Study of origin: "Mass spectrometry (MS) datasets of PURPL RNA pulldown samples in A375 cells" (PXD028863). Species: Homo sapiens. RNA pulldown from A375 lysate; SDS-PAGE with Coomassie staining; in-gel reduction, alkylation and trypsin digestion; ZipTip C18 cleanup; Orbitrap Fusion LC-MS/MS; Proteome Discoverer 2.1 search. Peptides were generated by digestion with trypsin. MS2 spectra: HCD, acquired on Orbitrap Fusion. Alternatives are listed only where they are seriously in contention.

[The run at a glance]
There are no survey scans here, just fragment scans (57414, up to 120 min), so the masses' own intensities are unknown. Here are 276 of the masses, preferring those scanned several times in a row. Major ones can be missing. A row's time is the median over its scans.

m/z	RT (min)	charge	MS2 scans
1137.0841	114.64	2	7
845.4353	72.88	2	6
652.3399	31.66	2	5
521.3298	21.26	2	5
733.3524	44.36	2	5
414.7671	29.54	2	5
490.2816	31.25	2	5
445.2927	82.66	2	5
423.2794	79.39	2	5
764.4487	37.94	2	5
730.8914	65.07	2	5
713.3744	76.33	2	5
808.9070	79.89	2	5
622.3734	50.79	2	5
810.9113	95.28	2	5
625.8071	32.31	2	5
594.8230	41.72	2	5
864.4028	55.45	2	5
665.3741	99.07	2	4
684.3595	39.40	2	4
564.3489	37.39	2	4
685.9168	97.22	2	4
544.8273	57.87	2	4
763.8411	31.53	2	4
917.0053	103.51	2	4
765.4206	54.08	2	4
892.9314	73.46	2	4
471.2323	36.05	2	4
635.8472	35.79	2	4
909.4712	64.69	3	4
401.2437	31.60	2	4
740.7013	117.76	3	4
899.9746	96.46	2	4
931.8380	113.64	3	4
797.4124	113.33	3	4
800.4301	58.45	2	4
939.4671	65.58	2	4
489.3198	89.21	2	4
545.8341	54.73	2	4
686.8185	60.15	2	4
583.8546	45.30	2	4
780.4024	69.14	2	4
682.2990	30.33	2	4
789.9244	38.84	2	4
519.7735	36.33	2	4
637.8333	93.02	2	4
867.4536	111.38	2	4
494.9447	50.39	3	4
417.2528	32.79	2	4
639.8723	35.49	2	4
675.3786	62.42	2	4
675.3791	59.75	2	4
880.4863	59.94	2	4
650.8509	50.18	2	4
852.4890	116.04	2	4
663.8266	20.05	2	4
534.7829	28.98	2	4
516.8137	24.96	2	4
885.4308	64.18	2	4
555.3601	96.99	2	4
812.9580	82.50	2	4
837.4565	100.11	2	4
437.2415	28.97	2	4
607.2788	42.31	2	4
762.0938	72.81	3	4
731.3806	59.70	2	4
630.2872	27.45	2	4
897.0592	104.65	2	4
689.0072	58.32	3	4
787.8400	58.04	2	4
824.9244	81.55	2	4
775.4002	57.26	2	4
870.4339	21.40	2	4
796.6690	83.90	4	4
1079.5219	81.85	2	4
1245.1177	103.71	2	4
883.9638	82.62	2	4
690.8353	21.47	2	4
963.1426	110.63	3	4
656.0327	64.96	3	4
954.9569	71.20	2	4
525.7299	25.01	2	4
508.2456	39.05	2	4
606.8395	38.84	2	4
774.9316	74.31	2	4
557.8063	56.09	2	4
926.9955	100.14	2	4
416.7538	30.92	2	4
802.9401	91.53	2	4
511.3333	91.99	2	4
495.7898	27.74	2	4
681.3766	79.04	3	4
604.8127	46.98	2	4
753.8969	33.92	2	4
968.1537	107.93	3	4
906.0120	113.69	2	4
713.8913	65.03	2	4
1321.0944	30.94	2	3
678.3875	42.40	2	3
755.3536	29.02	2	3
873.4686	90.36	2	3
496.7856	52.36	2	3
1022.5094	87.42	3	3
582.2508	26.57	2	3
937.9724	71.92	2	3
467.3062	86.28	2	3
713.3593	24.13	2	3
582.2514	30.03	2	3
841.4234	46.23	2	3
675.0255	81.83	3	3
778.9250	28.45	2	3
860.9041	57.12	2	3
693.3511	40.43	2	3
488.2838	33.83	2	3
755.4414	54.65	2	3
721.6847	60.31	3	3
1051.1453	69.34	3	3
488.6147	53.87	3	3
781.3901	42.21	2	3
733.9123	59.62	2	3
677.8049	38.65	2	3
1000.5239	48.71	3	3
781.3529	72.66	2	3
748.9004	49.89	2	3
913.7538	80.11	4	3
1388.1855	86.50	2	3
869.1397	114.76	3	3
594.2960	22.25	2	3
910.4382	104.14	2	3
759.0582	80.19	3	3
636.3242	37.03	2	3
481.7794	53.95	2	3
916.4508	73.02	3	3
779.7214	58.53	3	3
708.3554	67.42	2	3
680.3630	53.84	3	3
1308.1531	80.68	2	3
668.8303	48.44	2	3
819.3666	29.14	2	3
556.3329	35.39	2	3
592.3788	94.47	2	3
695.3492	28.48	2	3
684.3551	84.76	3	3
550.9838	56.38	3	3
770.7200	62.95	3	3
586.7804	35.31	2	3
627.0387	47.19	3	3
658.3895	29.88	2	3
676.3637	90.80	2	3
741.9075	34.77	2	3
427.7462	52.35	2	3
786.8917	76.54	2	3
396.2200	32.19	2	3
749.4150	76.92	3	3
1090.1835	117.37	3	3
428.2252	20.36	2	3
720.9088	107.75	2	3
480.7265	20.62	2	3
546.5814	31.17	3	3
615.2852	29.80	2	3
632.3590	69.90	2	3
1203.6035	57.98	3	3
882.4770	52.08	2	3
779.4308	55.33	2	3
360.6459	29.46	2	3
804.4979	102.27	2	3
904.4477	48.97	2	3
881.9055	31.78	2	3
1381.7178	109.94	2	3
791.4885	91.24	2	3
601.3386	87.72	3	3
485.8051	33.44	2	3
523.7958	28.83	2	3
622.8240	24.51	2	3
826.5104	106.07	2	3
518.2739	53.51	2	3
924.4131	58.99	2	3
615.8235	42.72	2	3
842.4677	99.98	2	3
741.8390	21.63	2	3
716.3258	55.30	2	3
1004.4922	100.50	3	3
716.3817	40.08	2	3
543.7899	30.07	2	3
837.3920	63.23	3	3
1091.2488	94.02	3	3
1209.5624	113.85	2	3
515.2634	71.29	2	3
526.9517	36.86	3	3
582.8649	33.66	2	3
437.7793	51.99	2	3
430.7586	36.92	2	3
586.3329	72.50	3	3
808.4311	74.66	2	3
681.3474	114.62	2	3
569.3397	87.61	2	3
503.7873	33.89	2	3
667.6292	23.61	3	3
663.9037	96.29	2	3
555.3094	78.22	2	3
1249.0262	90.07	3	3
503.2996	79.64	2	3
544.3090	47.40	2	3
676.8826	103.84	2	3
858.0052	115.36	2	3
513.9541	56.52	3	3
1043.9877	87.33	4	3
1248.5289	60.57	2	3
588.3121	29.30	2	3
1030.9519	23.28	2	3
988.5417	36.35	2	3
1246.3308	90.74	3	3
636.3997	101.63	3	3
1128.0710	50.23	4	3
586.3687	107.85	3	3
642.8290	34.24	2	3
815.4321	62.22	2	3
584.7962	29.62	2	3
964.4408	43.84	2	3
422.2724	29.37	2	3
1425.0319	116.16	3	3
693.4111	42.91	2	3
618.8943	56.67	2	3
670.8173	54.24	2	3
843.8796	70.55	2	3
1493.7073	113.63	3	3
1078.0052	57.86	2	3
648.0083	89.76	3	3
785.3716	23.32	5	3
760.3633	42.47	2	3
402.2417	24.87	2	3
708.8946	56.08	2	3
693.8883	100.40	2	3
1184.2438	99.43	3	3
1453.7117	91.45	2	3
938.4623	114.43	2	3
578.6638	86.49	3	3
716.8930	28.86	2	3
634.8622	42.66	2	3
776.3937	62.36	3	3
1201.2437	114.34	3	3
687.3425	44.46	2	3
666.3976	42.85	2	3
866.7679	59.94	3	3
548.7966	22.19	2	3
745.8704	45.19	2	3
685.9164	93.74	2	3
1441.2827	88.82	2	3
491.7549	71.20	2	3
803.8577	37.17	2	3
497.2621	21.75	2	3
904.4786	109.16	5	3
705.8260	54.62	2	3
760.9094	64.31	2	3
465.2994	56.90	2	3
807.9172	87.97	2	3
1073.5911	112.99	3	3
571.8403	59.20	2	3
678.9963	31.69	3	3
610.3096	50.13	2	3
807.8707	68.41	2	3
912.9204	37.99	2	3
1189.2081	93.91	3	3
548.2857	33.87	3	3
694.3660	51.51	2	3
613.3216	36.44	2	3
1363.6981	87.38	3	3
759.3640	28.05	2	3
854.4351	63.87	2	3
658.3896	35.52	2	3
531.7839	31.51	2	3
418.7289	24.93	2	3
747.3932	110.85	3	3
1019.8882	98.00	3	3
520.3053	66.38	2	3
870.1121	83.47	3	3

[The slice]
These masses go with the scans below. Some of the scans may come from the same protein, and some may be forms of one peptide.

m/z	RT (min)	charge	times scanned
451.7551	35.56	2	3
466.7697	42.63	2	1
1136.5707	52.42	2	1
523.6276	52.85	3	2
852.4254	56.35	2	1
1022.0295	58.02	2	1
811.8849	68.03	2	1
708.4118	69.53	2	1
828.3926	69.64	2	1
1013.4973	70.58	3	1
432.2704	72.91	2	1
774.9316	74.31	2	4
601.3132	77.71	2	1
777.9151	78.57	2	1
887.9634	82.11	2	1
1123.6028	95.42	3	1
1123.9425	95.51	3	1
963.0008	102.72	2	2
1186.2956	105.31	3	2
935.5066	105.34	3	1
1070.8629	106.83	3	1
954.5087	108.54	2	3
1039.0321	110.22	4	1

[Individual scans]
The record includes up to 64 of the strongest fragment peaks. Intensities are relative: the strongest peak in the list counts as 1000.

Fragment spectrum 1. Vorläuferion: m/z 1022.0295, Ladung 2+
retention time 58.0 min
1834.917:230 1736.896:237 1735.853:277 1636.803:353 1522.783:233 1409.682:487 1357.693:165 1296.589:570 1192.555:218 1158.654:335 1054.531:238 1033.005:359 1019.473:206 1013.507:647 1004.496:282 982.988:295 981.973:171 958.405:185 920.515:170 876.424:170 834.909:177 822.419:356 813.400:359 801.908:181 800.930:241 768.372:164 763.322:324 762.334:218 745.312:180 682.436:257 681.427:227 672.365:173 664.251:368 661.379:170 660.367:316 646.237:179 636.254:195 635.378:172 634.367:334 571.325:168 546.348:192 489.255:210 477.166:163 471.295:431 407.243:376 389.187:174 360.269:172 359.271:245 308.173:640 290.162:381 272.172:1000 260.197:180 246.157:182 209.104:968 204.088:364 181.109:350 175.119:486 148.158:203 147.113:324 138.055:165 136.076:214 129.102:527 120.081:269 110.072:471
Best match: HAVVNLINYQ[+0.9840]DDAELATR [0.75]; else HAVVNLIN[+0.9840]YQDDAELATR [0.05]; else other [0.20]
Same sequence; the site is what is uncertain.
Source protein: Catenin beta-1 (CTNNB1, P35222)
Annotated peaks (first sequence):
1834.917:230 [y16] 1736.896:237 [?] 1735.853:277 [y15] 1636.803:353 [y14] 1522.783:233 [?] 1409.682:487 [y12] 1357.693:165 [?] 1296.589:570 [y11] 1192.555:218 [?] 1158.654:335 [?] 1054.531:238 [?] 1033.005:359 [?] 1019.473:206 [y9] 1013.507:647 [parent-NH3++] 1004.496:282 [?] 982.988:295 [?] 981.973:171 [?] 958.405:185 [?] 920.515:170 [?] 876.424:170 [?] 834.909:177 [?] 822.419:356 [?] 813.400:359 [?] 801.908:181 [?] 800.930:241 [?] 768.372:164 [?] 763.322:324 [?] 762.334:218 [?] 745.312:180 [?] 682.436:257 [?] 681.427:227 [?] 672.365:173 [?] 664.251:368 [?] 661.379:170 [?] 660.367:316 [y6] 646.237:179 [?] 636.254:195 [?] 635.378:172 [?] 634.367:334 [b6] 571.325:168 [y5-H2O] 546.348:192 [?] 489.255:210 [?] 477.166:163 [?] 471.295:431 [?] 407.243:376 [b4] 389.187:174 [?] 360.269:172 [?] 359.271:245 [?] 308.173:640 [b3] 290.162:381 [b3-H2O] 272.172:1000 [?] 260.197:180 [?] 246.157:182 [?] 209.104:968 [b2] 204.088:364 [?] 181.109:350 [a2] 175.119:486 [y1] 148.158:203 [?] 147.113:324 [?] 138.055:165 [?] 136.076:214 [Y immonium] 129.102:527 [?] 120.081:269 [?] 110.072:471 [H immonium]

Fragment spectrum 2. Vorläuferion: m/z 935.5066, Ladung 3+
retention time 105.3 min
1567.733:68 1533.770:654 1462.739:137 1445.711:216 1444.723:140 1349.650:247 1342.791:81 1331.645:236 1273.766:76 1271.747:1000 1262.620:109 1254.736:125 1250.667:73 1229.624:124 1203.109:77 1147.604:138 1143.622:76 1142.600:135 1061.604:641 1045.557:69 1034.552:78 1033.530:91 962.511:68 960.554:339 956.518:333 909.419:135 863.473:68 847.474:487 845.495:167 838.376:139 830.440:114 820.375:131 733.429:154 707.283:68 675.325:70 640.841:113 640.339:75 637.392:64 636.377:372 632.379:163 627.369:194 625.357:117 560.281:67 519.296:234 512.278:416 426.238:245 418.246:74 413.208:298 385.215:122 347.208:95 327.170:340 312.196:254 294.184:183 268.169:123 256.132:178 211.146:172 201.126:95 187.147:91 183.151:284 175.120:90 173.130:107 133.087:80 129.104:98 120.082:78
Best match: DVEFLAQLKLMDYSLLVGIHDVER picked at isotope +1 [0.15]; else ITANM[+15.9949]ENGENEGTIKIIAPSPVKSFK [0.10]; else other [0.75]
Different peptides fit this precursor.
Source protein: Phosphatidylinositol 5-phosphate 4-kinase type-2 alpha (PIP4K2A, P48426), if the peptide is right
Annotated peaks (first sequence):
1567.733:68 [?] 1533.770:654 [?] 1462.739:137 [?] 1445.711:216 [?] 1444.723:140 [?] 1349.650:247 [?] 1342.791:81 [?] 1331.645:236 [?] 1273.766:76 [?] 1271.747:1000 [?] 1262.620:109 [?] 1254.736:125 [?] 1250.667:73 [b22++] 1229.624:124 [?] 1203.109:77 [?] 1147.604:138 [?] 1143.622:76 [b20++] 1142.600:135 [?] 1061.604:641 [?] 1045.557:69 [?] 1034.552:78 [?] 1033.530:91 [?] 962.511:68 [?] 960.554:339 [?] 956.518:333 [?] 909.419:135 [?] 863.473:68 [?] 847.474:487 [?] 845.495:167 [?] 838.376:139 [?] 830.440:114 [?] 820.375:131 [?] 733.429:154 [?] 707.283:68 [?] 675.325:70 [b6] 640.841:113 [?] 640.339:75 [?] 637.392:64 [?] 636.377:372 [?] 632.379:163 [?] 627.369:194 [?] 625.357:117 [?] 560.281:67 [?] 519.296:234 [y9++] 512.278:416 [?] 426.238:245 [?] 418.246:74 [?] 413.208:298 [y7++] 385.215:122 [y3-H2O] 347.208:95 [?] 327.170:340 [?] 312.196:254 [?] 294.184:183 [?] 268.169:123 [?] 256.132:178 [?] 211.146:172 [?] 201.126:95 [?] 187.147:91 [?] 183.151:284 [?] 175.120:90 [y1] 173.130:107 [?] 133.087:80 [?] 129.104:98 [?] 120.082:78 [F immonium]

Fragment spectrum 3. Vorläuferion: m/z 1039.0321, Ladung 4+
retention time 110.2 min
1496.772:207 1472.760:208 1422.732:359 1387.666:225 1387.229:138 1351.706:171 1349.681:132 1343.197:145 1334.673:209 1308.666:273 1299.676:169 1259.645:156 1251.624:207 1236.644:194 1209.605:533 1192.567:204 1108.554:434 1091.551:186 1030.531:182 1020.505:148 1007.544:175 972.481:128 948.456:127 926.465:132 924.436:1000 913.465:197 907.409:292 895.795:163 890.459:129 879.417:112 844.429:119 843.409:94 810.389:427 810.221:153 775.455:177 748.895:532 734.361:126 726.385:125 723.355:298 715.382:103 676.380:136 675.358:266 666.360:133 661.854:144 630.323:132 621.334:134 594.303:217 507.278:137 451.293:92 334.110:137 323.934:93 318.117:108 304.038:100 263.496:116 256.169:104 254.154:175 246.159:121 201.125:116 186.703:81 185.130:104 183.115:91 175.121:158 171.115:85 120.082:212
Best match: AALPSHVVTMLDNFPTNLHPMSQLSAAVTALNSESNFAR picked at isotope +1 [0.65]; else AALPSHVVTMLDNFPTN[+0.9840]LHPMSQLSAAVTALNSESNFAR [0.20]; else other [0.15]
The extra dalton could be deamidation or an isotope peak.
Source protein: Citrate synthase, mitochondrial (CS, O75390)
Annotated peaks (first sequence):
1496.772:207 [b14] 1472.760:208 [?] 1422.732:359 [b27++] 1387.666:225 [?] 1387.229:138 [b26++] 1351.706:171 [b25++] 1349.681:132 [b13] 1343.197:145 [b25-NH3++] 1334.673:209 [?] 1308.666:273 [y12] 1299.676:169 [y36+++] 1259.645:156 [?] 1251.624:207 [b23++] 1236.644:194 [?] 1209.605:533 [y11] 1192.567:204 [y11-NH3] 1108.554:434 [y10] 1091.551:186 [?] 1030.531:182 [?] 1020.505:148 [y9-NH3] 1007.544:175 [b10] 972.481:128 [?] 948.456:127 [?] 926.465:132 [?] 924.436:1000 [y8] 913.465:197 [?] 907.409:292 [y8-NH3] 895.795:163 [?] 890.459:129 [?] 879.417:112 [?] 844.429:119 [?] 843.409:94 [?] 810.389:427 [y7] 810.221:153 [?] 775.455:177 [b8] 748.895:532 [b14++] 734.361:126 [?] 726.385:125 [?] 723.355:298 [y6] 715.382:103 [?] 676.380:136 [b7] 675.358:266 [b13++] 666.360:133 [b13-H2O++] 661.854:144 [?] 630.323:132 [?] 621.334:134 [?] 594.303:217 [y5] 507.278:137 [y4] 451.293:92 [?] 334.110:137 [?] 323.934:93 [?] 318.117:108 [?] 304.038:100 [?] 263.496:116 [?] 256.169:104 [b3] 254.154:175 [?] 246.159:121 [y2] 201.125:116 [VT internal] 186.703:81 [?] 185.130:104 [AL internal] 183.115:91 [VT-H2O internal] 175.121:158 [y1] 171.115:85 [AV internal] 120.082:212 [F immonium]

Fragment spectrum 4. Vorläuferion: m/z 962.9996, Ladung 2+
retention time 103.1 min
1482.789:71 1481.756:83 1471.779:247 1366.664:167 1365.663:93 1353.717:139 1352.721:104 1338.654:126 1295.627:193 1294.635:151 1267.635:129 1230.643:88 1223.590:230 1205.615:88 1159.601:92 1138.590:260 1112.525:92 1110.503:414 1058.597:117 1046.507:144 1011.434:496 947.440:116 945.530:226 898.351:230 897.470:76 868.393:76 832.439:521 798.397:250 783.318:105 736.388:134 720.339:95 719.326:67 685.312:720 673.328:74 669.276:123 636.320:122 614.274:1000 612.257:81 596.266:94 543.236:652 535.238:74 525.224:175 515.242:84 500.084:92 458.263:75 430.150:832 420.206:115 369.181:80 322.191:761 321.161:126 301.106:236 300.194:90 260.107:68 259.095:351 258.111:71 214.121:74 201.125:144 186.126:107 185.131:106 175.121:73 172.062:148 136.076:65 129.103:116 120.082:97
Best match: LAMQEFM[+15.9949]ILPVGAAN[+0.9840]FR [0.98]
Source protein: Alpha-enolase (ENO1, P06733)
Annotated peaks:
1482.789:71 [?] 1481.756:83 [y13] 1471.779:247 [?] 1366.664:167 [?] 1365.663:93 [?] 1353.717:139 [y12 iso1] 1352.721:104 [y12] 1338.654:126 [?] 1295.627:193 [?] 1294.635:151 [?] 1267.635:129 [?] 1230.643:88 [?] 1223.590:230 [?] 1205.615:88 [?] 1159.601:92 [?] 1138.590:260 [?] 1112.525:92 [?] 1110.503:414 [?] 1058.597:117 [y10] 1046.507:144 [?] 1011.434:496 [?] 947.440:116 [?] 945.530:226 [y9] 898.351:230 [?] 897.470:76 [?] 868.393:76 [?] 832.439:521 [y8] 798.397:250 [?] 783.318:105 [?] 736.388:134 [?] 720.339:95 [b6] 719.326:67 [?] 685.312:720 [?] 673.328:74 [?] 669.276:123 [?] 636.320:122 [y6] 614.274:1000 [?] 612.257:81 [?] 596.266:94 [?] 543.236:652 [?] 535.238:74 [?] 525.224:175 [?] 515.242:84 [?] 500.084:92 [?] 458.263:75 [?] 430.150:832 [?] 420.206:115 [?] 369.181:80 [?] 322.191:761 [y2] 321.161:126 [?] 301.106:236 [?] 300.194:90 [?] 260.107:68 [?] 259.095:351 [?] 258.111:71 [?] 214.121:74 [?] 201.125:144 [?] 186.126:107 [?] 185.131:106 [b2] 175.121:73 [y1] 172.062:148 [?] 136.076:65 [?] 129.103:116 [?] 120.082:97 [F immonium]

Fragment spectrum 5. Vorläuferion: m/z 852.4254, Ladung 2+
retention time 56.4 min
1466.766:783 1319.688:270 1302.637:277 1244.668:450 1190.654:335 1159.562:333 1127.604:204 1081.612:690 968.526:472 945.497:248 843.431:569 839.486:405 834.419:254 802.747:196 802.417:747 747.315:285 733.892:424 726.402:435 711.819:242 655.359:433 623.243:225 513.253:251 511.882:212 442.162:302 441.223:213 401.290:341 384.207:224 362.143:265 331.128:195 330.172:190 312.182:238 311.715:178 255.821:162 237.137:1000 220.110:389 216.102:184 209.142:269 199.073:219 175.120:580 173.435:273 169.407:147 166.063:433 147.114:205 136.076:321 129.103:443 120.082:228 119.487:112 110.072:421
Best match: EDSQYLELATLEHR [0.99]
Source protein: Mitochondrial potassium channel (CCDC51, Q96ER9)
Annotated peaks:
1466.766:783 [?] 1319.688:270 [?] 1302.637:277 [?] 1244.668:450 [y10] 1190.654:335 [?] 1159.562:333 [?] 1127.604:204 [?] 1081.612:690 [y9] 968.526:472 [y8] 945.497:248 [?] 843.431:569 [parent-H2O++] 839.486:405 [y7] 834.419:254 [?] 802.747:196 [?] 802.417:747 [?] 747.315:285 [?] 733.892:424 [?] 726.402:435 [y6] 711.819:242 [?] 655.359:433 [y5] 623.243:225 [b5] 513.253:251 [?] 511.882:212 [?] 442.162:302 [b4-H2O] 441.223:213 [y3] 401.290:341 [?] 384.207:224 [?] 362.143:265 [?] 331.128:195 [DSQ internal] 330.172:190 [?] 312.182:238 [y2] 311.715:178 [?] 255.821:162 [?] 237.137:1000 [?] 220.110:389 [?] 216.102:184 [?] 209.142:269 [?] 199.073:219 [?] 175.120:580 [y1] 173.435:273 [?] 169.407:147 [?] 166.063:433 [?] 147.114:205 [?] 136.076:321 [Y immonium] 129.103:443 [?] 120.082:228 [?] 119.487:112 [?] 110.072:421 [H immonium]

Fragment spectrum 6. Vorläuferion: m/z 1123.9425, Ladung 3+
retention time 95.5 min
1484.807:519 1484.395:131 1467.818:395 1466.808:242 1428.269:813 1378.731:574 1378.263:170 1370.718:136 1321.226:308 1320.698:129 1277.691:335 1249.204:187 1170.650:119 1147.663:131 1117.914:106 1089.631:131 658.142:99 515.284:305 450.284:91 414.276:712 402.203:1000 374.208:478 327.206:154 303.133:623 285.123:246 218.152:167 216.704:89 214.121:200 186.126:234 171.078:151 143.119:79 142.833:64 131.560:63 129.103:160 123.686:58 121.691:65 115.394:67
Best match: STNVIVDSGGFDELGGLLKPTVASQN[+0.9840]QNLPVAK [0.35]; else STNVIVDSGGFDELGGLLKPTVASQNQN[+0.9840]LPVAK [0.30]; else STNVIVDSGGFDELGGLLKPTVASQNQ[+0.9840]NLPVAK [0.10]; else STNVIVDSGGFDELGGLLKPTVASQ[+0.9840]NQNLPVAK [0.10]; else other [0.15]
Same sequence; the site is what is uncertain.
Source protein: Phosphatidylinositol-binding clathrin assembly protein (PICALM, Q13492)
Annotated peaks (first sequence):
1484.807:519 [y29++] 1484.395:131 [?] 1467.818:395 [y14] 1466.808:242 [?] 1428.269:813 [y28++] 1378.731:574 [y27++] 1378.263:170 [?] 1370.718:136 [y13] 1321.226:308 [y26++] 1320.698:129 [?] 1277.691:335 [y25++] 1249.204:187 [y24++] 1170.650:119 [?] 1147.663:131 [?] 1117.914:106 [parent-H2O+++] 1089.631:131 [y21++] 658.142:99 [?] 515.284:305 [b5] 450.284:91 [?] 414.276:712 [y4] 402.203:1000 [b4] 374.208:478 [a4] 327.206:154 [NVI internal] 303.133:623 [b3] 285.123:246 [b3-H2O] 218.152:167 [y2] 216.704:89 [?] 214.121:200 [NV internal] 186.126:234 [NV-CO internal] 171.078:151 [b2-H2O] 143.119:79 [?] 142.833:64 [?] 131.560:63 [?] 129.103:160 [y1-H2O] 123.686:58 [?] 121.691:65 [?] 115.394:67 [?]

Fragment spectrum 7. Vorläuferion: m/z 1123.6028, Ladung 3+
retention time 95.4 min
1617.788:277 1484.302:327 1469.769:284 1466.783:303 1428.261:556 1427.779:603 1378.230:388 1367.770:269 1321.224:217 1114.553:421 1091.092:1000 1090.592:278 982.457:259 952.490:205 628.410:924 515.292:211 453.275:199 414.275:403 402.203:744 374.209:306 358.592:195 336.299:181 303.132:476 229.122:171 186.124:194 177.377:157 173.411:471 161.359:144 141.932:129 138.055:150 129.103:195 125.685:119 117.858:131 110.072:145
Best match: STNVIVDSGGFDELGGLLKPTVASQNQNLPVAK [0.60]; else other [0.40]
Source protein: Phosphatidylinositol-binding clathrin assembly protein (PICALM, Q13492), if the peptide is right
Annotated peaks:
1617.788:277 [?] 1484.302:327 [y29++] 1469.769:284 [b29-NH3++] 1466.783:303 [y14] 1428.261:556 [?] 1427.779:603 [y28++] 1378.230:388 [y27++] 1367.770:269 [?] 1321.224:217 [?] 1114.553:421 [?] 1091.092:1000 [?] 1090.592:278 [?] 982.457:259 [?] 952.490:205 [?] 628.410:924 [?] 515.292:211 [b5] 453.275:199 [?] 414.275:403 [y4] 402.203:744 [b4] 374.209:306 [a4] 358.592:195 [?] 336.299:181 [?] 303.132:476 [b3] 229.122:171 [?] 186.124:194 [?] 177.377:157 [?] 173.411:471 [?] 161.359:144 [?] 141.932:129 [?] 138.055:150 [?] 129.103:195 [y1-H2O] 125.685:119 [?] 117.858:131 [?] 110.072:145 [?]

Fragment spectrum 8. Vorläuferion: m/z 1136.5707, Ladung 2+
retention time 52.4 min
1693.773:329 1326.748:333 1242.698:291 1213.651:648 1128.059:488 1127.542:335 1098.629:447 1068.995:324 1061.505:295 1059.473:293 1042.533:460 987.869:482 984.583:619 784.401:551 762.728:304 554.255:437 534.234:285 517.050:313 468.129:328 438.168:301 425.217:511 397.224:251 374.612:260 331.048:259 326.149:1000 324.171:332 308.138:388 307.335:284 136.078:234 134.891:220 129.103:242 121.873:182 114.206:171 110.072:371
Best match: TSHVENDYIDNPSLALTTGPK [0.90]
Source protein: Protein sprouty homolog 4 (SPRY4, Q9C004)
Annotated peaks:
1693.773:329 [?] 1326.748:333 [y13] 1242.698:291 [?] 1213.651:648 [y12] 1128.059:488 [parent-NH3++] 1127.542:335 [parent-H2O++] 1098.629:447 [y11] 1068.995:324 [?] 1061.505:295 [?] 1059.473:293 [b9] 1042.533:460 [y19++] 987.869:482 [?] 984.583:619 [y10] 784.401:551 [?] 762.728:304 [?] 554.255:437 [b5] 534.234:285 [?] 517.050:313 [?] 468.129:328 [?] 438.168:301 [?] 425.217:511 [b4] 397.224:251 [a4] 374.612:260 [?] 331.048:259 [?] 326.149:1000 [b3] 324.171:332 [SHV internal] 308.138:388 [b3-H2O] 307.335:284 [?] 136.078:234 [Y immonium] 134.891:220 [?] 129.103:242 [y1-H2O] 121.873:182 [?] 114.206:171 [?] 110.072:371 [H immonium]

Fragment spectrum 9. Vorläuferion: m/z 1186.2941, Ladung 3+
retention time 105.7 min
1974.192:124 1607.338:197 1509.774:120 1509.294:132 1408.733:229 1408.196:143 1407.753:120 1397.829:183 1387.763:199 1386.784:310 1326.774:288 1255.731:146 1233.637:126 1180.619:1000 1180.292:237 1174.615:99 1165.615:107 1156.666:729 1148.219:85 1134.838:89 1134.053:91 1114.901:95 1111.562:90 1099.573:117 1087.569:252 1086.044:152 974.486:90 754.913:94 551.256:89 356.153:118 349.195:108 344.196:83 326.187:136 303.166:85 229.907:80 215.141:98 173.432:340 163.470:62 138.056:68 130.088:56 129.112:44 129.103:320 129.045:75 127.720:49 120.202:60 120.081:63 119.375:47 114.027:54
Best match: QSKPVTTPEEIAQVATISAN[+0.9840]GDKEIGNIISDAMK [0.35]; else QSKPVTTPEEIAQVATISANGDKEIGNIISDAMK picked at isotope +1 [0.10]; else QSKPVTTPEEIAQVATISANGDKEIGN[+0.9840]IISDAMK [0.10]; else other [0.45]
Source protein: 60 kDa heat shock protein, mitochondrial (HSPD1, P10809), if the peptide is right
Annotated peaks (first sequence):
1974.192:124 [?] 1607.338:197 [y31++] 1509.774:120 [?] 1509.294:132 [?] 1408.733:229 [?] 1408.196:143 [?] 1407.753:120 [?] 1397.829:183 [?] 1387.763:199 [?] 1386.784:310 [?] 1326.774:288 [?] 1255.731:146 [?] 1233.637:126 [?] 1180.619:1000 [parent-NH3+++] 1180.292:237 [parent-H2O+++] 1174.615:99 [?] 1165.615:107 [?] 1156.666:729 [?] 1148.219:85 [?] 1134.838:89 [?] 1134.053:91 [?] 1114.901:95 [?] 1111.562:90 [b22-NH3++] 1099.573:117 [?] 1087.569:252 [?] 1086.044:152 [?] 974.486:90 [?] 754.913:94 [b14++] 551.256:89 [y5] 356.153:118 [PEE internal] 349.195:108 [y3] 344.196:83 [b3] 326.187:136 [b3-H2O] 303.166:85 [?] 229.907:80 [?] 215.141:98 [?] 173.432:340 [?] 163.470:62 [?] 138.056:68 [?] 130.088:56 [y1-NH3] 129.112:44 [?] 129.103:320 [y1-H2O] 129.045:75 [?] 127.720:49 [?] 120.202:60 [?] 120.081:63 [?] 119.375:47 [?] 114.027:54 [?]

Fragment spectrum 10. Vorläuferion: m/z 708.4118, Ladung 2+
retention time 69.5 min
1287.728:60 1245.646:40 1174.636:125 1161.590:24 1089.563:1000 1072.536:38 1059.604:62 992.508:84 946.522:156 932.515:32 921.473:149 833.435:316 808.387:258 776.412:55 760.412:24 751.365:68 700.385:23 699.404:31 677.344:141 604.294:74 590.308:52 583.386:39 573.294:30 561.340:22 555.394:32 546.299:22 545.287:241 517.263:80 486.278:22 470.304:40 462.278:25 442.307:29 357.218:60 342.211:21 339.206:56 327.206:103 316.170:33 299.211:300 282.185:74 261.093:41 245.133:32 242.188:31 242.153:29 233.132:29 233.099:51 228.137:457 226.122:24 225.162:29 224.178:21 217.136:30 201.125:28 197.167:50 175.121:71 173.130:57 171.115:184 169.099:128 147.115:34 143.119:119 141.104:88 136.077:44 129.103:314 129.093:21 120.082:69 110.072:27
Best match: KIEVVHFTSLSR [0.90]
Source protein: Patched domain-containing protein 3 (PTCHD3, Q3KNS1)
Annotated peaks:
1287.728:60 [y11] 1245.646:40 [?] 1174.636:125 [y10] 1161.590:24 [?] 1089.563:1000 [?] 1072.536:38 [?] 1059.604:62 [?] 992.508:84 [?] 946.522:156 [y8] 932.515:32 [?] 921.473:149 [?] 833.435:316 [?] 808.387:258 [?] 776.412:55 [?] 760.412:24 [?] 751.365:68 [?] 700.385:23 [?] 699.404:31 [parent-H2O++] 677.344:141 [?] 604.294:74 [?] 590.308:52 [?] 583.386:39 [?] 573.294:30 [?] 561.340:22 [?] 555.394:32 [?] 546.299:22 [y5-NH3] 545.287:241 [?] 517.263:80 [?] 486.278:22 [?] 470.304:40 [b4] 462.278:25 [y4] 442.307:29 [a4] 357.218:60 [?] 342.211:21 [?] 339.206:56 [?] 327.206:103 [?] 316.170:33 [?] 299.211:300 [?] 282.185:74 [?] 261.093:41 [?] 245.133:32 [?] 242.188:31 [b2] 242.153:29 [?] 233.132:29 [?] 233.099:51 [?] 228.137:457 [?] 226.122:24 [?] 225.162:29 [b2-NH3] 224.178:21 [b2-H2O] 217.136:30 [?] 201.125:28 [?] 197.167:50 [?] 175.121:71 [y1] 173.130:57 [?] 171.115:184 [?] 169.099:128 [?] 147.115:34 [?] 143.119:119 [?] 141.104:88 [?] 136.077:44 [?] 129.103:314 [?] 129.093:21 [?] 120.082:69 [F immonium] 110.072:27 [H immonium]
Likely co-fragmented peptide: AVGVPALGFSPMNR (2+), giving 171.12 is b2, 228.14 is b3, 327.21 is b4, 517.26 is y4, 604.29 is y5, 751.37 is y6, 808.39 is y7, 921.47 is y8, 992.51 is y9, 1089.56 is y10

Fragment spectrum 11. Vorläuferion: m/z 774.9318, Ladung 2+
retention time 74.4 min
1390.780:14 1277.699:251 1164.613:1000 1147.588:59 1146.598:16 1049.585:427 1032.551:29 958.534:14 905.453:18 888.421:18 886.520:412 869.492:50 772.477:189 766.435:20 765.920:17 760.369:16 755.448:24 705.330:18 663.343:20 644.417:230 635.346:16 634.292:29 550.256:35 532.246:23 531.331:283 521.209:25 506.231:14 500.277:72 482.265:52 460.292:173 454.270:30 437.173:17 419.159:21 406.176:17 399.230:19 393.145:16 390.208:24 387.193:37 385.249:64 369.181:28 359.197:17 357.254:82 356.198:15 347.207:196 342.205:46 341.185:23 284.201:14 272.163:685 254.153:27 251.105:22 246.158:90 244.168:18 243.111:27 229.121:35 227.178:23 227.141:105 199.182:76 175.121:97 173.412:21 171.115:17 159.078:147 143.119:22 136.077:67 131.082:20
Best match: TGLIDYNQLALTAR [0.99]
Source protein: Serine hydroxymethyltransferase, mitochondrial (SHMT2, P34897)
Annotated peaks:
1390.780:14 [y12] 1277.699:251 [y11] 1164.613:1000 [y10] 1147.588:59 [y10-NH3] 1146.598:16 [y10-H2O] 1049.585:427 [y9] 1032.551:29 [y9-NH3] 958.534:14 [?] 905.453:18 [b8] 888.421:18 [b8-NH3] 886.520:412 [y8] 869.492:50 [y8-NH3] 772.477:189 [y7] 766.435:20 [?] 765.920:17 [parent-H2O++] 760.369:16 [?] 755.448:24 [y7-NH3] 705.330:18 [?] 663.343:20 [b6] 644.417:230 [y6] 635.346:16 [a6] 634.292:29 [?] 550.256:35 [?] 532.246:23 [?] 531.331:283 [y5] 521.209:25 [DYNQ internal] 506.231:14 [IDYN internal] 500.277:72 [b5] 482.265:52 [b5-H2O] 460.292:173 [y4] 454.270:30 [?] 437.173:17 [?] 419.159:21 [?] 406.176:17 [YNQ internal] 399.230:19 [GLID internal] 393.145:16 [DYN internal] 390.208:24 [?] 387.193:37 [?] 385.249:64 [b4] 369.181:28 [?] 359.197:17 [?] 357.254:82 [a4] 356.198:15 [NQL internal] 347.207:196 [y3] 342.205:46 [LID internal] 341.185:23 [?] 284.201:14 [GLI internal] 272.163:685 [b3] 254.153:27 [b3-H2O] 251.105:22 [?] 246.158:90 [y2] 244.168:18 [a3] 243.111:27 [NQ internal] 229.121:35 [ID internal] 227.178:23 [LI internal] 227.141:105 [?] 199.182:76 [LI-CO internal] 175.121:97 [y1] 173.412:21 [?] 171.115:17 [GL internal] 159.078:147 [b2] 143.119:22 [GL-CO internal] 136.077:67 [Y immonium] 131.082:20 [a2]

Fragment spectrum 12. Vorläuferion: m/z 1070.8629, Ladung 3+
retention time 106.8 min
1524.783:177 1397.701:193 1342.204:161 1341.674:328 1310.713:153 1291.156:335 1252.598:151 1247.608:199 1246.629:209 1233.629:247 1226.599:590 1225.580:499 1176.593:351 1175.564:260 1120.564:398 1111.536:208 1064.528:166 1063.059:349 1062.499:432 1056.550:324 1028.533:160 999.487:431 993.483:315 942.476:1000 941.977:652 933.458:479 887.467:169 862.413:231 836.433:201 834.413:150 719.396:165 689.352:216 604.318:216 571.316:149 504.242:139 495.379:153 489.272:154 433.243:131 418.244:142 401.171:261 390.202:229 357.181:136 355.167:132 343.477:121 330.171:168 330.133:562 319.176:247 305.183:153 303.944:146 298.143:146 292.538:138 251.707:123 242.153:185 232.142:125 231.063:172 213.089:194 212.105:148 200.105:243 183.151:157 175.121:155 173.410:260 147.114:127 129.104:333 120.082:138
Best match: DDVAQTDLLQ[+0.9840]IDPNFGSKEDFDSLLQSAK [0.75]; else DDVAQTDLLQIDPN[+0.9840]FGSKEDFDSLLQSAK [0.05]; else other [0.20]
Same sequence; the site is what is uncertain.
Source protein: Amino acid transporter heavy chain SLC3A2 (SLC3A2, P08195), if the peptide is right
Annotated peaks (first sequence):
1524.783:177 [y14] 1397.701:193 [?] 1342.204:161 [?] 1341.674:328 [y24++] 1310.713:153 [?] 1291.156:335 [y23++] 1252.598:151 [y11] 1247.608:199 [?] 1246.629:209 [?] 1233.629:247 [y22++] 1226.599:590 [?] 1225.580:499 [?] 1176.593:351 [?] 1175.564:260 [b21++] 1120.564:398 [y20++] 1111.536:208 [y20-H2O++] 1064.528:166 [?] 1063.059:349 [?] 1062.499:432 [?] 1056.550:324 [?] 1028.533:160 [?] 999.487:431 [y18++] 993.483:315 [?] 942.476:1000 [y17++ iso1] 941.977:652 [y17++] 933.458:479 [y17-NH3++] 887.467:169 [?] 862.413:231 [?] 836.433:201 [y15++] 834.413:150 [?] 719.396:165 [?] 689.352:216 [?] 604.318:216 [?] 571.316:149 [?] 504.242:139 [?] 495.379:153 [?] 489.272:154 [?] 433.243:131 [y4] 418.244:142 [?] 401.171:261 [b4] 390.202:229 [?] 357.181:136 [?] 355.167:132 [?] 343.477:121 [?] 330.171:168 [TDL internal] 330.133:562 [b3] 319.176:247 [?] 305.183:153 [y3] 303.944:146 [?] 298.143:146 [?] 292.538:138 [?] 251.707:123 [?] 242.153:185 [?] 232.142:125 [?] 231.063:172 [b2] 213.089:194 [?] 212.105:148 [?] 200.105:243 [?] 183.151:157 [?] 175.121:155 [?] 173.410:260 [?] 147.114:127 [y1] 129.104:333 [y1-H2O] 120.082:138 [F immonium]

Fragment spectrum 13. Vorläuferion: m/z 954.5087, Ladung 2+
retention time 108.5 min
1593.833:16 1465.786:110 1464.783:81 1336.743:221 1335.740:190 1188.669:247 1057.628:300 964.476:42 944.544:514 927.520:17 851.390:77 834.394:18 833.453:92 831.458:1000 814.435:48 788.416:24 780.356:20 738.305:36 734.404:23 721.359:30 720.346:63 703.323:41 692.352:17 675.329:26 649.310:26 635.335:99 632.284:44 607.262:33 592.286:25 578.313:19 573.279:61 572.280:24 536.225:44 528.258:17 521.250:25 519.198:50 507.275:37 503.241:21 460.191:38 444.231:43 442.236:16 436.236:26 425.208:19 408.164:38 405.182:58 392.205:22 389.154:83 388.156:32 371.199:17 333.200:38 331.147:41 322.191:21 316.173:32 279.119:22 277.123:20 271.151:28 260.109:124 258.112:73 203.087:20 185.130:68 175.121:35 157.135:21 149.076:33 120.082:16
Relative to scan 4, this peptide measures about 16.98 Da lighter. Recurring here: that scan's b2, b6, y1 and y2. Shifted by that mass: scan 4's y12 to 1335.74, y13 to 1464.78.
Best match: LAMQEFMILPVGAANFR [0.99]
Source protein: Alpha-enolase (ENO1, P06733)
Annotated peaks:
1593.833:16 [?] 1465.786:110 [y13 iso1] 1464.783:81 [y13] 1336.743:221 [y12 iso1] 1335.740:190 [y12] 1188.669:247 [y11] 1057.628:300 [y10] 964.476:42 [b8] 944.544:514 [y9] 927.520:17 [y9-NH3] 851.390:77 [b7] 834.394:18 [?] 833.453:92 [?] 831.458:1000 [y8] 814.435:48 [y8-NH3] 788.416:24 [y14-NH3++] 780.356:20 [?] 738.305:36 [?] 734.404:23 [y7] 721.359:30 [?] 720.346:63 [b6] 703.323:41 [b6-NH3] 692.352:17 [a6] 675.329:26 [?] 649.310:26 [?] 635.335:99 [y6] 632.284:44 [?] 607.262:33 [?] 592.286:25 [?] 578.313:19 [y5] 573.279:61 [b5] 572.280:24 [?] 536.225:44 [MQEF internal] 528.258:17 [?] 521.250:25 [EFMI internal] 519.198:50 [?] 507.275:37 [y4] 503.241:21 [?] 460.191:38 [AMQE internal] 444.231:43 [b4] 442.236:16 [?] 436.236:26 [y3] 425.208:19 [?] 408.164:38 [EFM internal] 405.182:58 [QEF internal] 392.205:22 [FMI internal] 389.154:83 [MQE internal] 388.156:32 [?] 371.199:17 [?] 333.200:38 [?] 331.147:41 [AMQ internal] 322.191:21 [y2] 316.173:32 [b3] 279.119:22 [FM internal] 277.123:20 [EF internal] 271.151:28 [?] 260.109:124 [MQ internal] 258.112:73 [QE internal] 203.087:20 [AM internal] 185.130:68 [b2] 175.121:35 [y1] 157.135:21 [a2] 149.076:33 [?] 120.082:16 [F immonium]

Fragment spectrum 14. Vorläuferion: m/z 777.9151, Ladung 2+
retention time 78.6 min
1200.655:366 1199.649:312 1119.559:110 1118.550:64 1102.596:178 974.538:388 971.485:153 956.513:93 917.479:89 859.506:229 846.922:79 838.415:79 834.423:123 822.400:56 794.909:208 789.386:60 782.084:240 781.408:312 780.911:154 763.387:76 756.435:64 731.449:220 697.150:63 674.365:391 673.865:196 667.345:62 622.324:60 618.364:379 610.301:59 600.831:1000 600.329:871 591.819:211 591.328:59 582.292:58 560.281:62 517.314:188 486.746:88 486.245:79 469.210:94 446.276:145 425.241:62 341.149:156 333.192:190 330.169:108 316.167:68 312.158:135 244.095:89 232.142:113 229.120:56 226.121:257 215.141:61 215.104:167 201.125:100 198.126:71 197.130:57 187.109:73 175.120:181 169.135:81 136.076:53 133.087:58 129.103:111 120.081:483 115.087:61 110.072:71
Best match: QDPLRPDTWLASR [0.75]; else other [0.25]
Source protein: E3 ubiquitin-protein ligase TM129 (TMEM129, A0AVI4), if the peptide is right
Annotated peaks:
1200.655:366 [?] 1199.649:312 [?] 1119.559:110 [?] 1118.550:64 [?] 1102.596:178 [?] 974.538:388 [?] 971.485:153 [?] 956.513:93 [?] 917.479:89 [?] 859.506:229 [?] 846.922:79 [?] 838.415:79 [?] 834.423:123 [?] 822.400:56 [?] 794.909:208 [?] 789.386:60 [?] 782.084:240 [?] 781.408:312 [?] 780.911:154 [?] 763.387:76 [?] 756.435:64 [?] 731.449:220 [?] 697.150:63 [?] 674.365:391 [?] 673.865:196 [?] 667.345:62 [?] 622.324:60 [?] 618.364:379 [?] 610.301:59 [?] 600.831:1000 [?] 600.329:871 [?] 591.819:211 [?] 591.328:59 [?] 582.292:58 [?] 560.281:62 [?] 517.314:188 [?] 486.746:88 [?] 486.245:79 [?] 469.210:94 [?] 446.276:145 [y4] 425.241:62 [?] 341.149:156 [b3] 333.192:190 [y3] 330.169:108 [?] 316.167:68 [y3-NH3] 312.158:135 [?] 244.095:89 [b2] 232.142:113 [?] 229.120:56 [?] 226.121:257 [?] 215.141:61 [?] 215.104:167 [?] 201.125:100 [?] 198.126:71 [?] 197.130:57 [?] 187.109:73 [?] 175.120:181 [y1] 169.135:81 [?] 136.076:53 [?] 133.087:58 [?] 129.103:111 [?] 120.081:483 [?] 115.087:61 [?] 110.072:71 [?]

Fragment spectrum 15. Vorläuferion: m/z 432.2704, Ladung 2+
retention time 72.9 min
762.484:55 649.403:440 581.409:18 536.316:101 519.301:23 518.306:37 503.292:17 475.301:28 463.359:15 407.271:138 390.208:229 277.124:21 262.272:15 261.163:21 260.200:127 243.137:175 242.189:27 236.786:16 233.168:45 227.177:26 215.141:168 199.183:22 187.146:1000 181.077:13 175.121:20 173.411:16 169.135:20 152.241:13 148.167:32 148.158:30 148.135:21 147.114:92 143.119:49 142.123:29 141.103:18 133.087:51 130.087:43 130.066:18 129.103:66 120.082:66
Best match: TLLEFLK [0.99]
Source protein: Translation initiation factor eIF2B subunit alpha (EIF2B1, Q14232)
Annotated peaks:
762.484:55 [y6] 649.403:440 [y5] 581.409:18 [?] 536.316:101 [y4] 519.301:23 [?] 518.306:37 [y4-H2O] 503.292:17 [LLEF internal] 475.301:28 [?] 463.359:15 [?] 407.271:138 [y3] 390.208:229 [LEF internal] 277.124:21 [EF internal] 262.272:15 [?] 261.163:21 [FL internal] 260.200:127 [y2] 243.137:175 [LE internal] 242.189:27 [y2-H2O] 236.786:16 [?] 233.168:45 [FL-CO internal] 227.177:26 [LL internal] 215.141:168 [b2] 199.183:22 [LL-CO internal] 187.146:1000 [a2] 181.077:13 [?] 175.121:20 [?] 173.411:16 [?] 169.135:20 [?] 152.241:13 [?] 148.167:32 [?] 148.158:30 [?] 148.135:21 [?] 147.114:92 [y1] 143.119:49 [?] 142.123:29 [?] 141.103:18 [?] 133.087:51 [?] 130.087:43 [y1-NH3] 130.066:18 [?] 129.103:66 [y1-H2O] 120.082:66 [F immonium]

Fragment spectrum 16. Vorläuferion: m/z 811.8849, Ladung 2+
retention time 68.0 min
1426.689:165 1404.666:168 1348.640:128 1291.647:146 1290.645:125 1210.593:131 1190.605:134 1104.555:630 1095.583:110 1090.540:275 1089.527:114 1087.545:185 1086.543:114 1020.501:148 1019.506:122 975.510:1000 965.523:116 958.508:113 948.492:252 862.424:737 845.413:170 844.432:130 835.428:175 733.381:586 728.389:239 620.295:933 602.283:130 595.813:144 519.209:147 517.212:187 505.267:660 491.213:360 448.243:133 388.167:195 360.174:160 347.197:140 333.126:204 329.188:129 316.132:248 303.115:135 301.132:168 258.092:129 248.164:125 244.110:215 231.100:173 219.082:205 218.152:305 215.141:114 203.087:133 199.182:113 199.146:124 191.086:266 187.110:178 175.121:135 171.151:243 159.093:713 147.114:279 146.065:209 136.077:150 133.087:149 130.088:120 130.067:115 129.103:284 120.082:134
Best match: MSGGWELELN[+0.9840]GTEAK [0.99]
Source protein: Complement component 1 Q subcomponent-binding protein, mitochondrial (C1QBP, Q07021)
Annotated peaks:
1426.689:165 [?] 1404.666:168 [y13] 1348.640:128 [?] 1291.647:146 [y11 iso1] 1290.645:125 [y11] 1210.593:131 [?] 1190.605:134 [?] 1104.555:630 [y10] 1095.583:110 [?] 1090.540:275 [?] 1089.527:114 [?] 1087.545:185 [?] 1086.543:114 [y10-H2O] 1020.501:148 [?] 1019.506:122 [?] 975.510:1000 [y9] 965.523:116 [?] 958.508:113 [?] 948.492:252 [?] 862.424:737 [y8] 845.413:170 [?] 844.432:130 [?] 835.428:175 [?] 733.381:586 [y7] 728.389:239 [?] 620.295:933 [y6] 602.283:130 [y6-H2O] 595.813:144 [?] 519.209:147 [b5] 517.212:187 [?] 505.267:660 [y5] 491.213:360 [a5] 448.243:133 [y4] 388.167:195 [SGGW internal] 360.174:160 [?] 347.197:140 [y3] 333.126:204 [b4] 329.188:129 [y3-H2O] 316.132:248 [WE internal] 303.115:135 [?] 301.132:168 [GGW internal] 258.092:129 [b3-H2O] 248.164:125 [?] 244.110:215 [GW internal] 231.100:173 [TE internal] 219.082:205 [b2] 218.152:305 [y2] 215.141:114 [?] 203.087:133 [?] 199.182:113 [?] 199.146:124 [?] 191.086:266 [a2] 187.110:178 [?] 175.121:135 [?] 171.151:243 [?] 159.093:713 [W immonium] 147.114:279 [y1] 146.065:209 [?] 136.077:150 [?] 133.087:149 [?] 130.088:120 [y1-NH3] 130.067:115 [?] 129.103:284 [y1-H2O] 120.082:134 [?]

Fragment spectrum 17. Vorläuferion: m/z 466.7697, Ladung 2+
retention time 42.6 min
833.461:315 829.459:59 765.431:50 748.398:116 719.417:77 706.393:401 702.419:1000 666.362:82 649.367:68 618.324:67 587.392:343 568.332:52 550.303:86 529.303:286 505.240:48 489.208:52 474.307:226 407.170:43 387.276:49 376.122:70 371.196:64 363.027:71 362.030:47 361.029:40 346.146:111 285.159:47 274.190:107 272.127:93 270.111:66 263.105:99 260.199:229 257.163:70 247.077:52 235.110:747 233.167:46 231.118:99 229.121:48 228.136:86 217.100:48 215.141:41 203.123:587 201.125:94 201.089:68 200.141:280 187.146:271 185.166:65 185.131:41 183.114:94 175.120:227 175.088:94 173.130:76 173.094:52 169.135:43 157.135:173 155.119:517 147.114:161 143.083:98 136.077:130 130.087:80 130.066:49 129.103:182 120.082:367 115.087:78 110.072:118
Best match: VMDLSIVR [0.99]
Source protein: Nuclear factor NF-kappa-B p100 subunit (NFKB2, Q00653)
Annotated peaks:
833.461:315 [y7] 829.459:59 [?] 765.431:50 [?] 748.398:116 [?] 719.417:77 [?] 706.393:401 [?] 702.419:1000 [y6] 666.362:82 [?] 649.367:68 [?] 618.324:67 [?] 587.392:343 [y5] 568.332:52 [?] 550.303:86 [?] 529.303:286 [?] 505.240:48 [?] 489.208:52 [?] 474.307:226 [y4] 407.170:43 [?] 387.276:49 [y3] 376.122:70 [?] 371.196:64 [?] 363.027:71 [?] 362.030:47 [?] 361.029:40 [?] 346.146:111 [b3] 285.159:47 [?] 274.190:107 [y2] 272.127:93 [?] 270.111:66 [?] 263.105:99 [?] 260.199:229 [?] 257.163:70 [y2-NH3] 247.077:52 [?] 235.110:747 [?] 233.167:46 [?] 231.118:99 [b2] 229.121:48 [?] 228.136:86 [?] 217.100:48 [?] 215.141:41 [?] 203.123:587 [a2] 201.125:94 [?] 201.089:68 [?] 200.141:280 [?] 187.146:271 [?] 185.166:65 [?] 185.131:41 [?] 183.114:94 [?] 175.120:227 [y1] 175.088:94 [?] 173.130:76 [?] 173.094:52 [?] 169.135:43 [?] 157.135:173 [?] 155.119:517 [?] 147.114:161 [?] 143.083:98 [?] 136.077:130 [?] 130.087:80 [?] 130.066:49 [?] 129.103:182 [?] 120.082:367 [?] 115.087:78 [?] 110.072:118 [?]

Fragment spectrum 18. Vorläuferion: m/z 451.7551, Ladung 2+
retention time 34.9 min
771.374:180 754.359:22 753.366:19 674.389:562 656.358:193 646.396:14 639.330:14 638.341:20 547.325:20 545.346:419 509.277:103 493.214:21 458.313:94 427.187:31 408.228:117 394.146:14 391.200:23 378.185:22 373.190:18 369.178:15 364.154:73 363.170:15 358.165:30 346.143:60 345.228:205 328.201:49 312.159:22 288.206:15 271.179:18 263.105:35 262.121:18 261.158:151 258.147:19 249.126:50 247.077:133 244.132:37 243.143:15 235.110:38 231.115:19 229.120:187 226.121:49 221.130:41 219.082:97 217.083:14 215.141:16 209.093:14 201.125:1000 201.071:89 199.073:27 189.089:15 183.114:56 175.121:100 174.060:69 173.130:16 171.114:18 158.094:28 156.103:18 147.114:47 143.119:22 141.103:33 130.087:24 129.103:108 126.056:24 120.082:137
Best match: LDESLAVR [0.99]
Source protein: Isoform 4 of FRAS1-related extracellular matrix protein 1 (FREM1, Q5H8C1-4)
Annotated peaks:
771.374:180 [?] 754.359:22 [?] 753.366:19 [?] 674.389:562 [y6] 656.358:193 [?] 646.396:14 [?] 639.330:14 [?] 638.341:20 [?] 547.325:20 [?] 545.346:419 [y5] 509.277:103 [?] 493.214:21 [?] 458.313:94 [y4] 427.187:31 [b4-H2O] 408.228:117 [?] 394.146:14 [?] 391.200:23 [?] 378.185:22 [?] 373.190:18 [?] 369.178:15 [?] 364.154:73 [?] 363.170:15 [?] 358.165:30 [b3] 346.143:60 [?] 345.228:205 [y3] 328.201:49 [y3-NH3] 312.159:22 [?] 288.206:15 [?] 271.179:18 [?] 263.105:35 [?] 262.121:18 [?] 261.158:151 [?] 258.147:19 [?] 249.126:50 [?] 247.077:133 [?] 244.132:37 [?] 243.143:15 [?] 235.110:38 [?] 231.115:19 [?] 229.120:187 [b2] 226.121:49 [?] 221.130:41 [?] 219.082:97 [?] 217.083:14 [ES internal] 215.141:16 [?] 209.093:14 [?] 201.125:1000 [a2] 201.071:89 [?] 199.073:27 [ES-H2O internal] 189.089:15 [ES-CO internal] 183.114:56 [?] 175.121:100 [y1] 174.060:69 [?] 173.130:16 [?] 171.114:18 [AV internal] 158.094:28 [y1-NH3] 156.103:18 [?] 147.114:47 [?] 143.119:22 [AV-CO internal] 141.103:33 [?] 130.087:24 [?] 129.103:108 [?] 126.056:24 [?] 120.082:137 [?]

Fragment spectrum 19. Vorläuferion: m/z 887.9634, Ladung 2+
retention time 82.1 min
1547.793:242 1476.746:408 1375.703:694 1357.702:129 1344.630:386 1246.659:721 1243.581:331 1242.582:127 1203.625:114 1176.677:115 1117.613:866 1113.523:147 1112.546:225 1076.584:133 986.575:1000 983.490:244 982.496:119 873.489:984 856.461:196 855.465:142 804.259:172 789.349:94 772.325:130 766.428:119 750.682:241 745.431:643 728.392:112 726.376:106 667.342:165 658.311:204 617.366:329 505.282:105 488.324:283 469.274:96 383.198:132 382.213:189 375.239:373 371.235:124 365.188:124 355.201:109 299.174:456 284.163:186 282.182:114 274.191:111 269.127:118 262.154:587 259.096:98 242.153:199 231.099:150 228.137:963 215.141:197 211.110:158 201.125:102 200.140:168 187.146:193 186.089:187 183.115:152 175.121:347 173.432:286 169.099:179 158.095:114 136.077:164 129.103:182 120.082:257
Best match: not identified

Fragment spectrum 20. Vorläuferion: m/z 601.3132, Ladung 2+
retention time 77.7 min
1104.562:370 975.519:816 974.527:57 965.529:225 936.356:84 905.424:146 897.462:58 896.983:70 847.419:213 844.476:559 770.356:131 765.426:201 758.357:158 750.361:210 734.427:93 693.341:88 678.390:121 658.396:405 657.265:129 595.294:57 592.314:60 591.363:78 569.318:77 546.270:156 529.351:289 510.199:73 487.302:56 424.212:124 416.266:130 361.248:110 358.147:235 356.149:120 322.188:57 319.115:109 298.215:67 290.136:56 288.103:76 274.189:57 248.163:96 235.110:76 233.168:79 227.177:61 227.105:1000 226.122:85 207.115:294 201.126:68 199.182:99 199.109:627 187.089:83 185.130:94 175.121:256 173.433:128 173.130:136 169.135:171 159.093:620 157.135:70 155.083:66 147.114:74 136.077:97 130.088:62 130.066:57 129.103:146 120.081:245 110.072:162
Best match: PEMWELLQR [0.99]
Source protein: Serine hydroxymethyltransferase, mitochondrial (SHMT2, P34897)
Annotated peaks:
1104.562:370 [y8] 975.519:816 [y7] 974.527:57 [?] 965.529:225 [?] 936.356:84 [?] 905.424:146 [?] 897.462:58 [?] 896.983:70 [?] 847.419:213 [?] 844.476:559 [y6] 770.356:131 [?] 765.426:201 [?] 758.357:158 [?] 750.361:210 [?] 734.427:93 [?] 693.341:88 [?] 678.390:121 [?] 658.396:405 [y5] 657.265:129 [?] 595.294:57 [?] 592.314:60 [?] 591.363:78 [?] 569.318:77 [?] 546.270:156 [?] 529.351:289 [y4] 510.199:73 [?] 487.302:56 [?] 424.212:124 [?] 416.266:130 [y3] 361.248:110 [?] 358.147:235 [b3] 356.149:120 [?] 322.188:57 [?] 319.115:109 [?] 298.215:67 [?] 290.136:56 [?] 288.103:76 [?] 274.189:57 [?] 248.163:96 [?] 235.110:76 [?] 233.168:79 [?] 227.177:61 [LL internal] 227.105:1000 [b2] 226.122:85 [?] 207.115:294 [?] 201.126:68 [?] 199.182:99 [LL-CO internal] 199.109:627 [a2] 187.089:83 [?] 185.130:94 [?] 175.121:256 [y1] 173.433:128 [?] 173.130:136 [?] 169.135:171 [?] 159.093:620 [W immonium] 157.135:70 [?] 155.083:66 [?] 147.114:74 [?] 136.077:97 [?] 130.088:62 [?] 130.066:57 [?] 129.103:146 [?] 120.081:245 [?] 110.072:162 [?]

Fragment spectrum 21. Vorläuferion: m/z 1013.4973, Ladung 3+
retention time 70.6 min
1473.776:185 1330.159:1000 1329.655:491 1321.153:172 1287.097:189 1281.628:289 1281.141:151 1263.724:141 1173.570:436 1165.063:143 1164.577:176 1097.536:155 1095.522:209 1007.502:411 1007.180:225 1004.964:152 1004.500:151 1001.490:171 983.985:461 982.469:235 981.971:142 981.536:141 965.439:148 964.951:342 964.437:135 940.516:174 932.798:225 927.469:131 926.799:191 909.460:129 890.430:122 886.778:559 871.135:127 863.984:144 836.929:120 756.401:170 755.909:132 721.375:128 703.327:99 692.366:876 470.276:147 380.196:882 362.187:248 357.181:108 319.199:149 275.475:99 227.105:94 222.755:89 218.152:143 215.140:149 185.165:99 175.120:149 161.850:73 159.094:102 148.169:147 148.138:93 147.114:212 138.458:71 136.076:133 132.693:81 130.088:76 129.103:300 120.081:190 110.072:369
Best match: none found

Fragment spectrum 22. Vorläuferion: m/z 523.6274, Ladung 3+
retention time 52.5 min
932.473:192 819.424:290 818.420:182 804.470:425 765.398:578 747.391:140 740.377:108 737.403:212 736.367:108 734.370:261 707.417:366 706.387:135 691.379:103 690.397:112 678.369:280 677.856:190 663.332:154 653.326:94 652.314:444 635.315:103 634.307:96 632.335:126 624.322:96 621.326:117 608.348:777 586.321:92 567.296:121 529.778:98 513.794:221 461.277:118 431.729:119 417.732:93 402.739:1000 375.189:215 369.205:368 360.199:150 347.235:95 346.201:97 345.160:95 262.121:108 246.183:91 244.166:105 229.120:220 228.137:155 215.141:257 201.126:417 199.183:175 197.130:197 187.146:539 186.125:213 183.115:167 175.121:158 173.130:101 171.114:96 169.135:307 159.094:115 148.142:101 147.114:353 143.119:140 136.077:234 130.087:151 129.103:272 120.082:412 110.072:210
Best match: GGQ[+0.9840]THLGLPVFNTVK [0.85]; else other [0.15]
Source protein: Succinate--CoA ligase [ADP/GDP-forming] subunit alpha, mitochondrial (SUCLG1, P53597)
Annotated peaks:
932.473:192 [?] 819.424:290 [?] 818.420:182 [?] 804.470:425 [y7] 765.398:578 [b8] 747.391:140 [b8-H2O] 740.377:108 [?] 737.403:212 [a8] 736.367:108 [?] 734.370:261 [?] 707.417:366 [y6] 706.387:135 [?] 691.379:103 [?] 690.397:112 [y6-NH3] 678.369:280 [?] 677.856:190 [?] 663.332:154 [?] 653.326:94 [?] 652.314:444 [b7] 635.315:103 [?] 634.307:96 [b7-H2O] 632.335:126 [?] 624.322:96 [?] 621.326:117 [?] 608.348:777 [y5] 586.321:92 [?] 567.296:121 [?] 529.778:98 [?] 513.794:221 [?] 461.277:118 [y4] 431.729:119 [b9++] 417.732:93 [?] 402.739:1000 [y7++] 375.189:215 [?] 369.205:368 [?] 360.199:150 [?] 347.235:95 [y3] 346.201:97 [?] 345.160:95 [?] 262.121:108 [?] 246.183:91 [y2] 244.166:105 [?] 229.120:220 [?] 228.137:155 [?] 215.141:257 [?] 201.126:417 [?] 199.183:175 [?] 197.130:197 [?] 187.146:539 [?] 186.125:213 [?] 183.115:167 [?] 175.121:158 [?] 173.130:101 [?] 171.114:96 [?] 169.135:307 [?] 159.094:115 [?] 148.142:101 [?] 147.114:353 [y1] 143.119:140 [?] 136.077:234 [?] 130.087:151 [y1-NH3] 129.103:272 [y1-H2O] 120.082:412 [F immonium] 110.072:210 [H immonium]

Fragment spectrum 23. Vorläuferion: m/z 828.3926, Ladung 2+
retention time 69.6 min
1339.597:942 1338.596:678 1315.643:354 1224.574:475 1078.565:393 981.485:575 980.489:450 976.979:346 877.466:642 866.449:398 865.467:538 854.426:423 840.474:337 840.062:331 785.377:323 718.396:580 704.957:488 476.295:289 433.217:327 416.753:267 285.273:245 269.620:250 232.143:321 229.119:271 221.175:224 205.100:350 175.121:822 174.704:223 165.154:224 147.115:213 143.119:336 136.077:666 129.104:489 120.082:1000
Best match: FGIDDQDFQNSLTR [0.90]
Source protein: Phosphatidylinositol 5-phosphate 4-kinase type-2 alpha (PIP4K2A, P48426)
Annotated peaks:
1339.597:942 [y11 iso1] 1338.596:678 [y11] 1315.643:354 [?] 1224.574:475 [?] 1078.565:393 [?] 981.485:575 [?] 980.489:450 [y8] 976.979:346 [?] 877.466:642 [?] 866.449:398 [?] 865.467:538 [y7] 854.426:423 [?] 840.474:337 [?] 840.062:331 [?] 785.377:323 [?] 718.396:580 [y6] 704.957:488 [?] 476.295:289 [y4] 433.217:327 [b4] 416.753:267 [?] 285.273:245 [?] 269.620:250 [?] 232.143:321 [?] 229.119:271 [?] 221.175:224 [?] 205.100:350 [b2] 175.121:822 [y1] 174.704:223 [?] 165.154:224 [?] 147.115:213 [?] 143.119:336 [?] 136.077:666 [?] 129.104:489 [?] 120.082:1000 [F immonium]

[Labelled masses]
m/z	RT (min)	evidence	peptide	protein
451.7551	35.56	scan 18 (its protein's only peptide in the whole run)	LDESLAVR	FREM1 (rests on one peptide)
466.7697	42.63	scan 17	VMDLSIVR	NFKB2
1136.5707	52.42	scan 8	TSHVENDYIDNPSLALTTGPK	SPRY4
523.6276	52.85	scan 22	GGQ[+0.9840]THLGLPVFNTVK	SUCLG1
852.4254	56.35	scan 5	EDSQYLELATLEHR	CCDC51
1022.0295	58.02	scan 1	HAVVNLINYQ[+0.9840]DDAELATR (site uncertain)	CTNNB1
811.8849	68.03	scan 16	MSGGWELELN[+0.9840]GTEAK	C1QBP
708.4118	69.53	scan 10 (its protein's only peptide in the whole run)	KIEVVHFTSLSR	PTCHD3 (rests on one peptide)
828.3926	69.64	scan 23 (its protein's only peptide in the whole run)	FGIDDQDFQNSLTR	PIP4K2A (rests on one peptide)
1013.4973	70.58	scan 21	unknown	-
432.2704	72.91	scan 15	TLLEFLK	EIF2B1
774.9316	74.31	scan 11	TGLIDYNQLALTAR	SHMT2
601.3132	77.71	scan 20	PEMWELLQR	SHMT2
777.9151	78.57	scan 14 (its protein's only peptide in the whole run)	QDPLRPDTWLASR (uncertain)	TMEM129, if the peptide is right (rests on one peptide)
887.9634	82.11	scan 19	unknown	-
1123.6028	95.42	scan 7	STNVIVDSGGFDELGGLLKPTVASQNQNLPVAK (uncertain)	PICALM, if the peptide is right
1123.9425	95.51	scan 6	STNVIVDSGGFDELGGLLKPTVASQN[+0.9840]QNLPVAK (site uncertain)	PICALM
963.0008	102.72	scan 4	LAMQEFM[+15.9949]ILPVGAAN[+0.9840]FR	ENO1
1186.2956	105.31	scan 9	QSKPVTTPEEIAQVATISAN[+0.9840]GDKEIGNIISDAMK (only a guess)	HSPD1, if the peptide is right
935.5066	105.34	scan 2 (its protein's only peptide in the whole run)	DVEFLAQLKLMDYSLLVGIHDVER picked at isotope +1 (only a guess)	PIP4K2A, if the peptide is right (rests on one peptide)
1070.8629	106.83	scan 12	DDVAQTDLLQ[+0.9840]IDPNFGSKEDFDSLLQSAK (uncertain)	SLC3A2, if the peptide is right
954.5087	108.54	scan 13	LAMQEFMILPVGAANFR	ENO1
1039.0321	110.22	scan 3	AALPSHVVTMLDNFPTNLHPMSQLSAAVTALNSESNFAR picked at isotope +1 (uncertain)	CS

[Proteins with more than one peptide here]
- Scans 11 and 20: 2 peptides of Serine hydroxymethyltransferase, mitochondrial (SHMT2, P34897). These scans cover residues 54-62 and 201-214 of its 504 residues.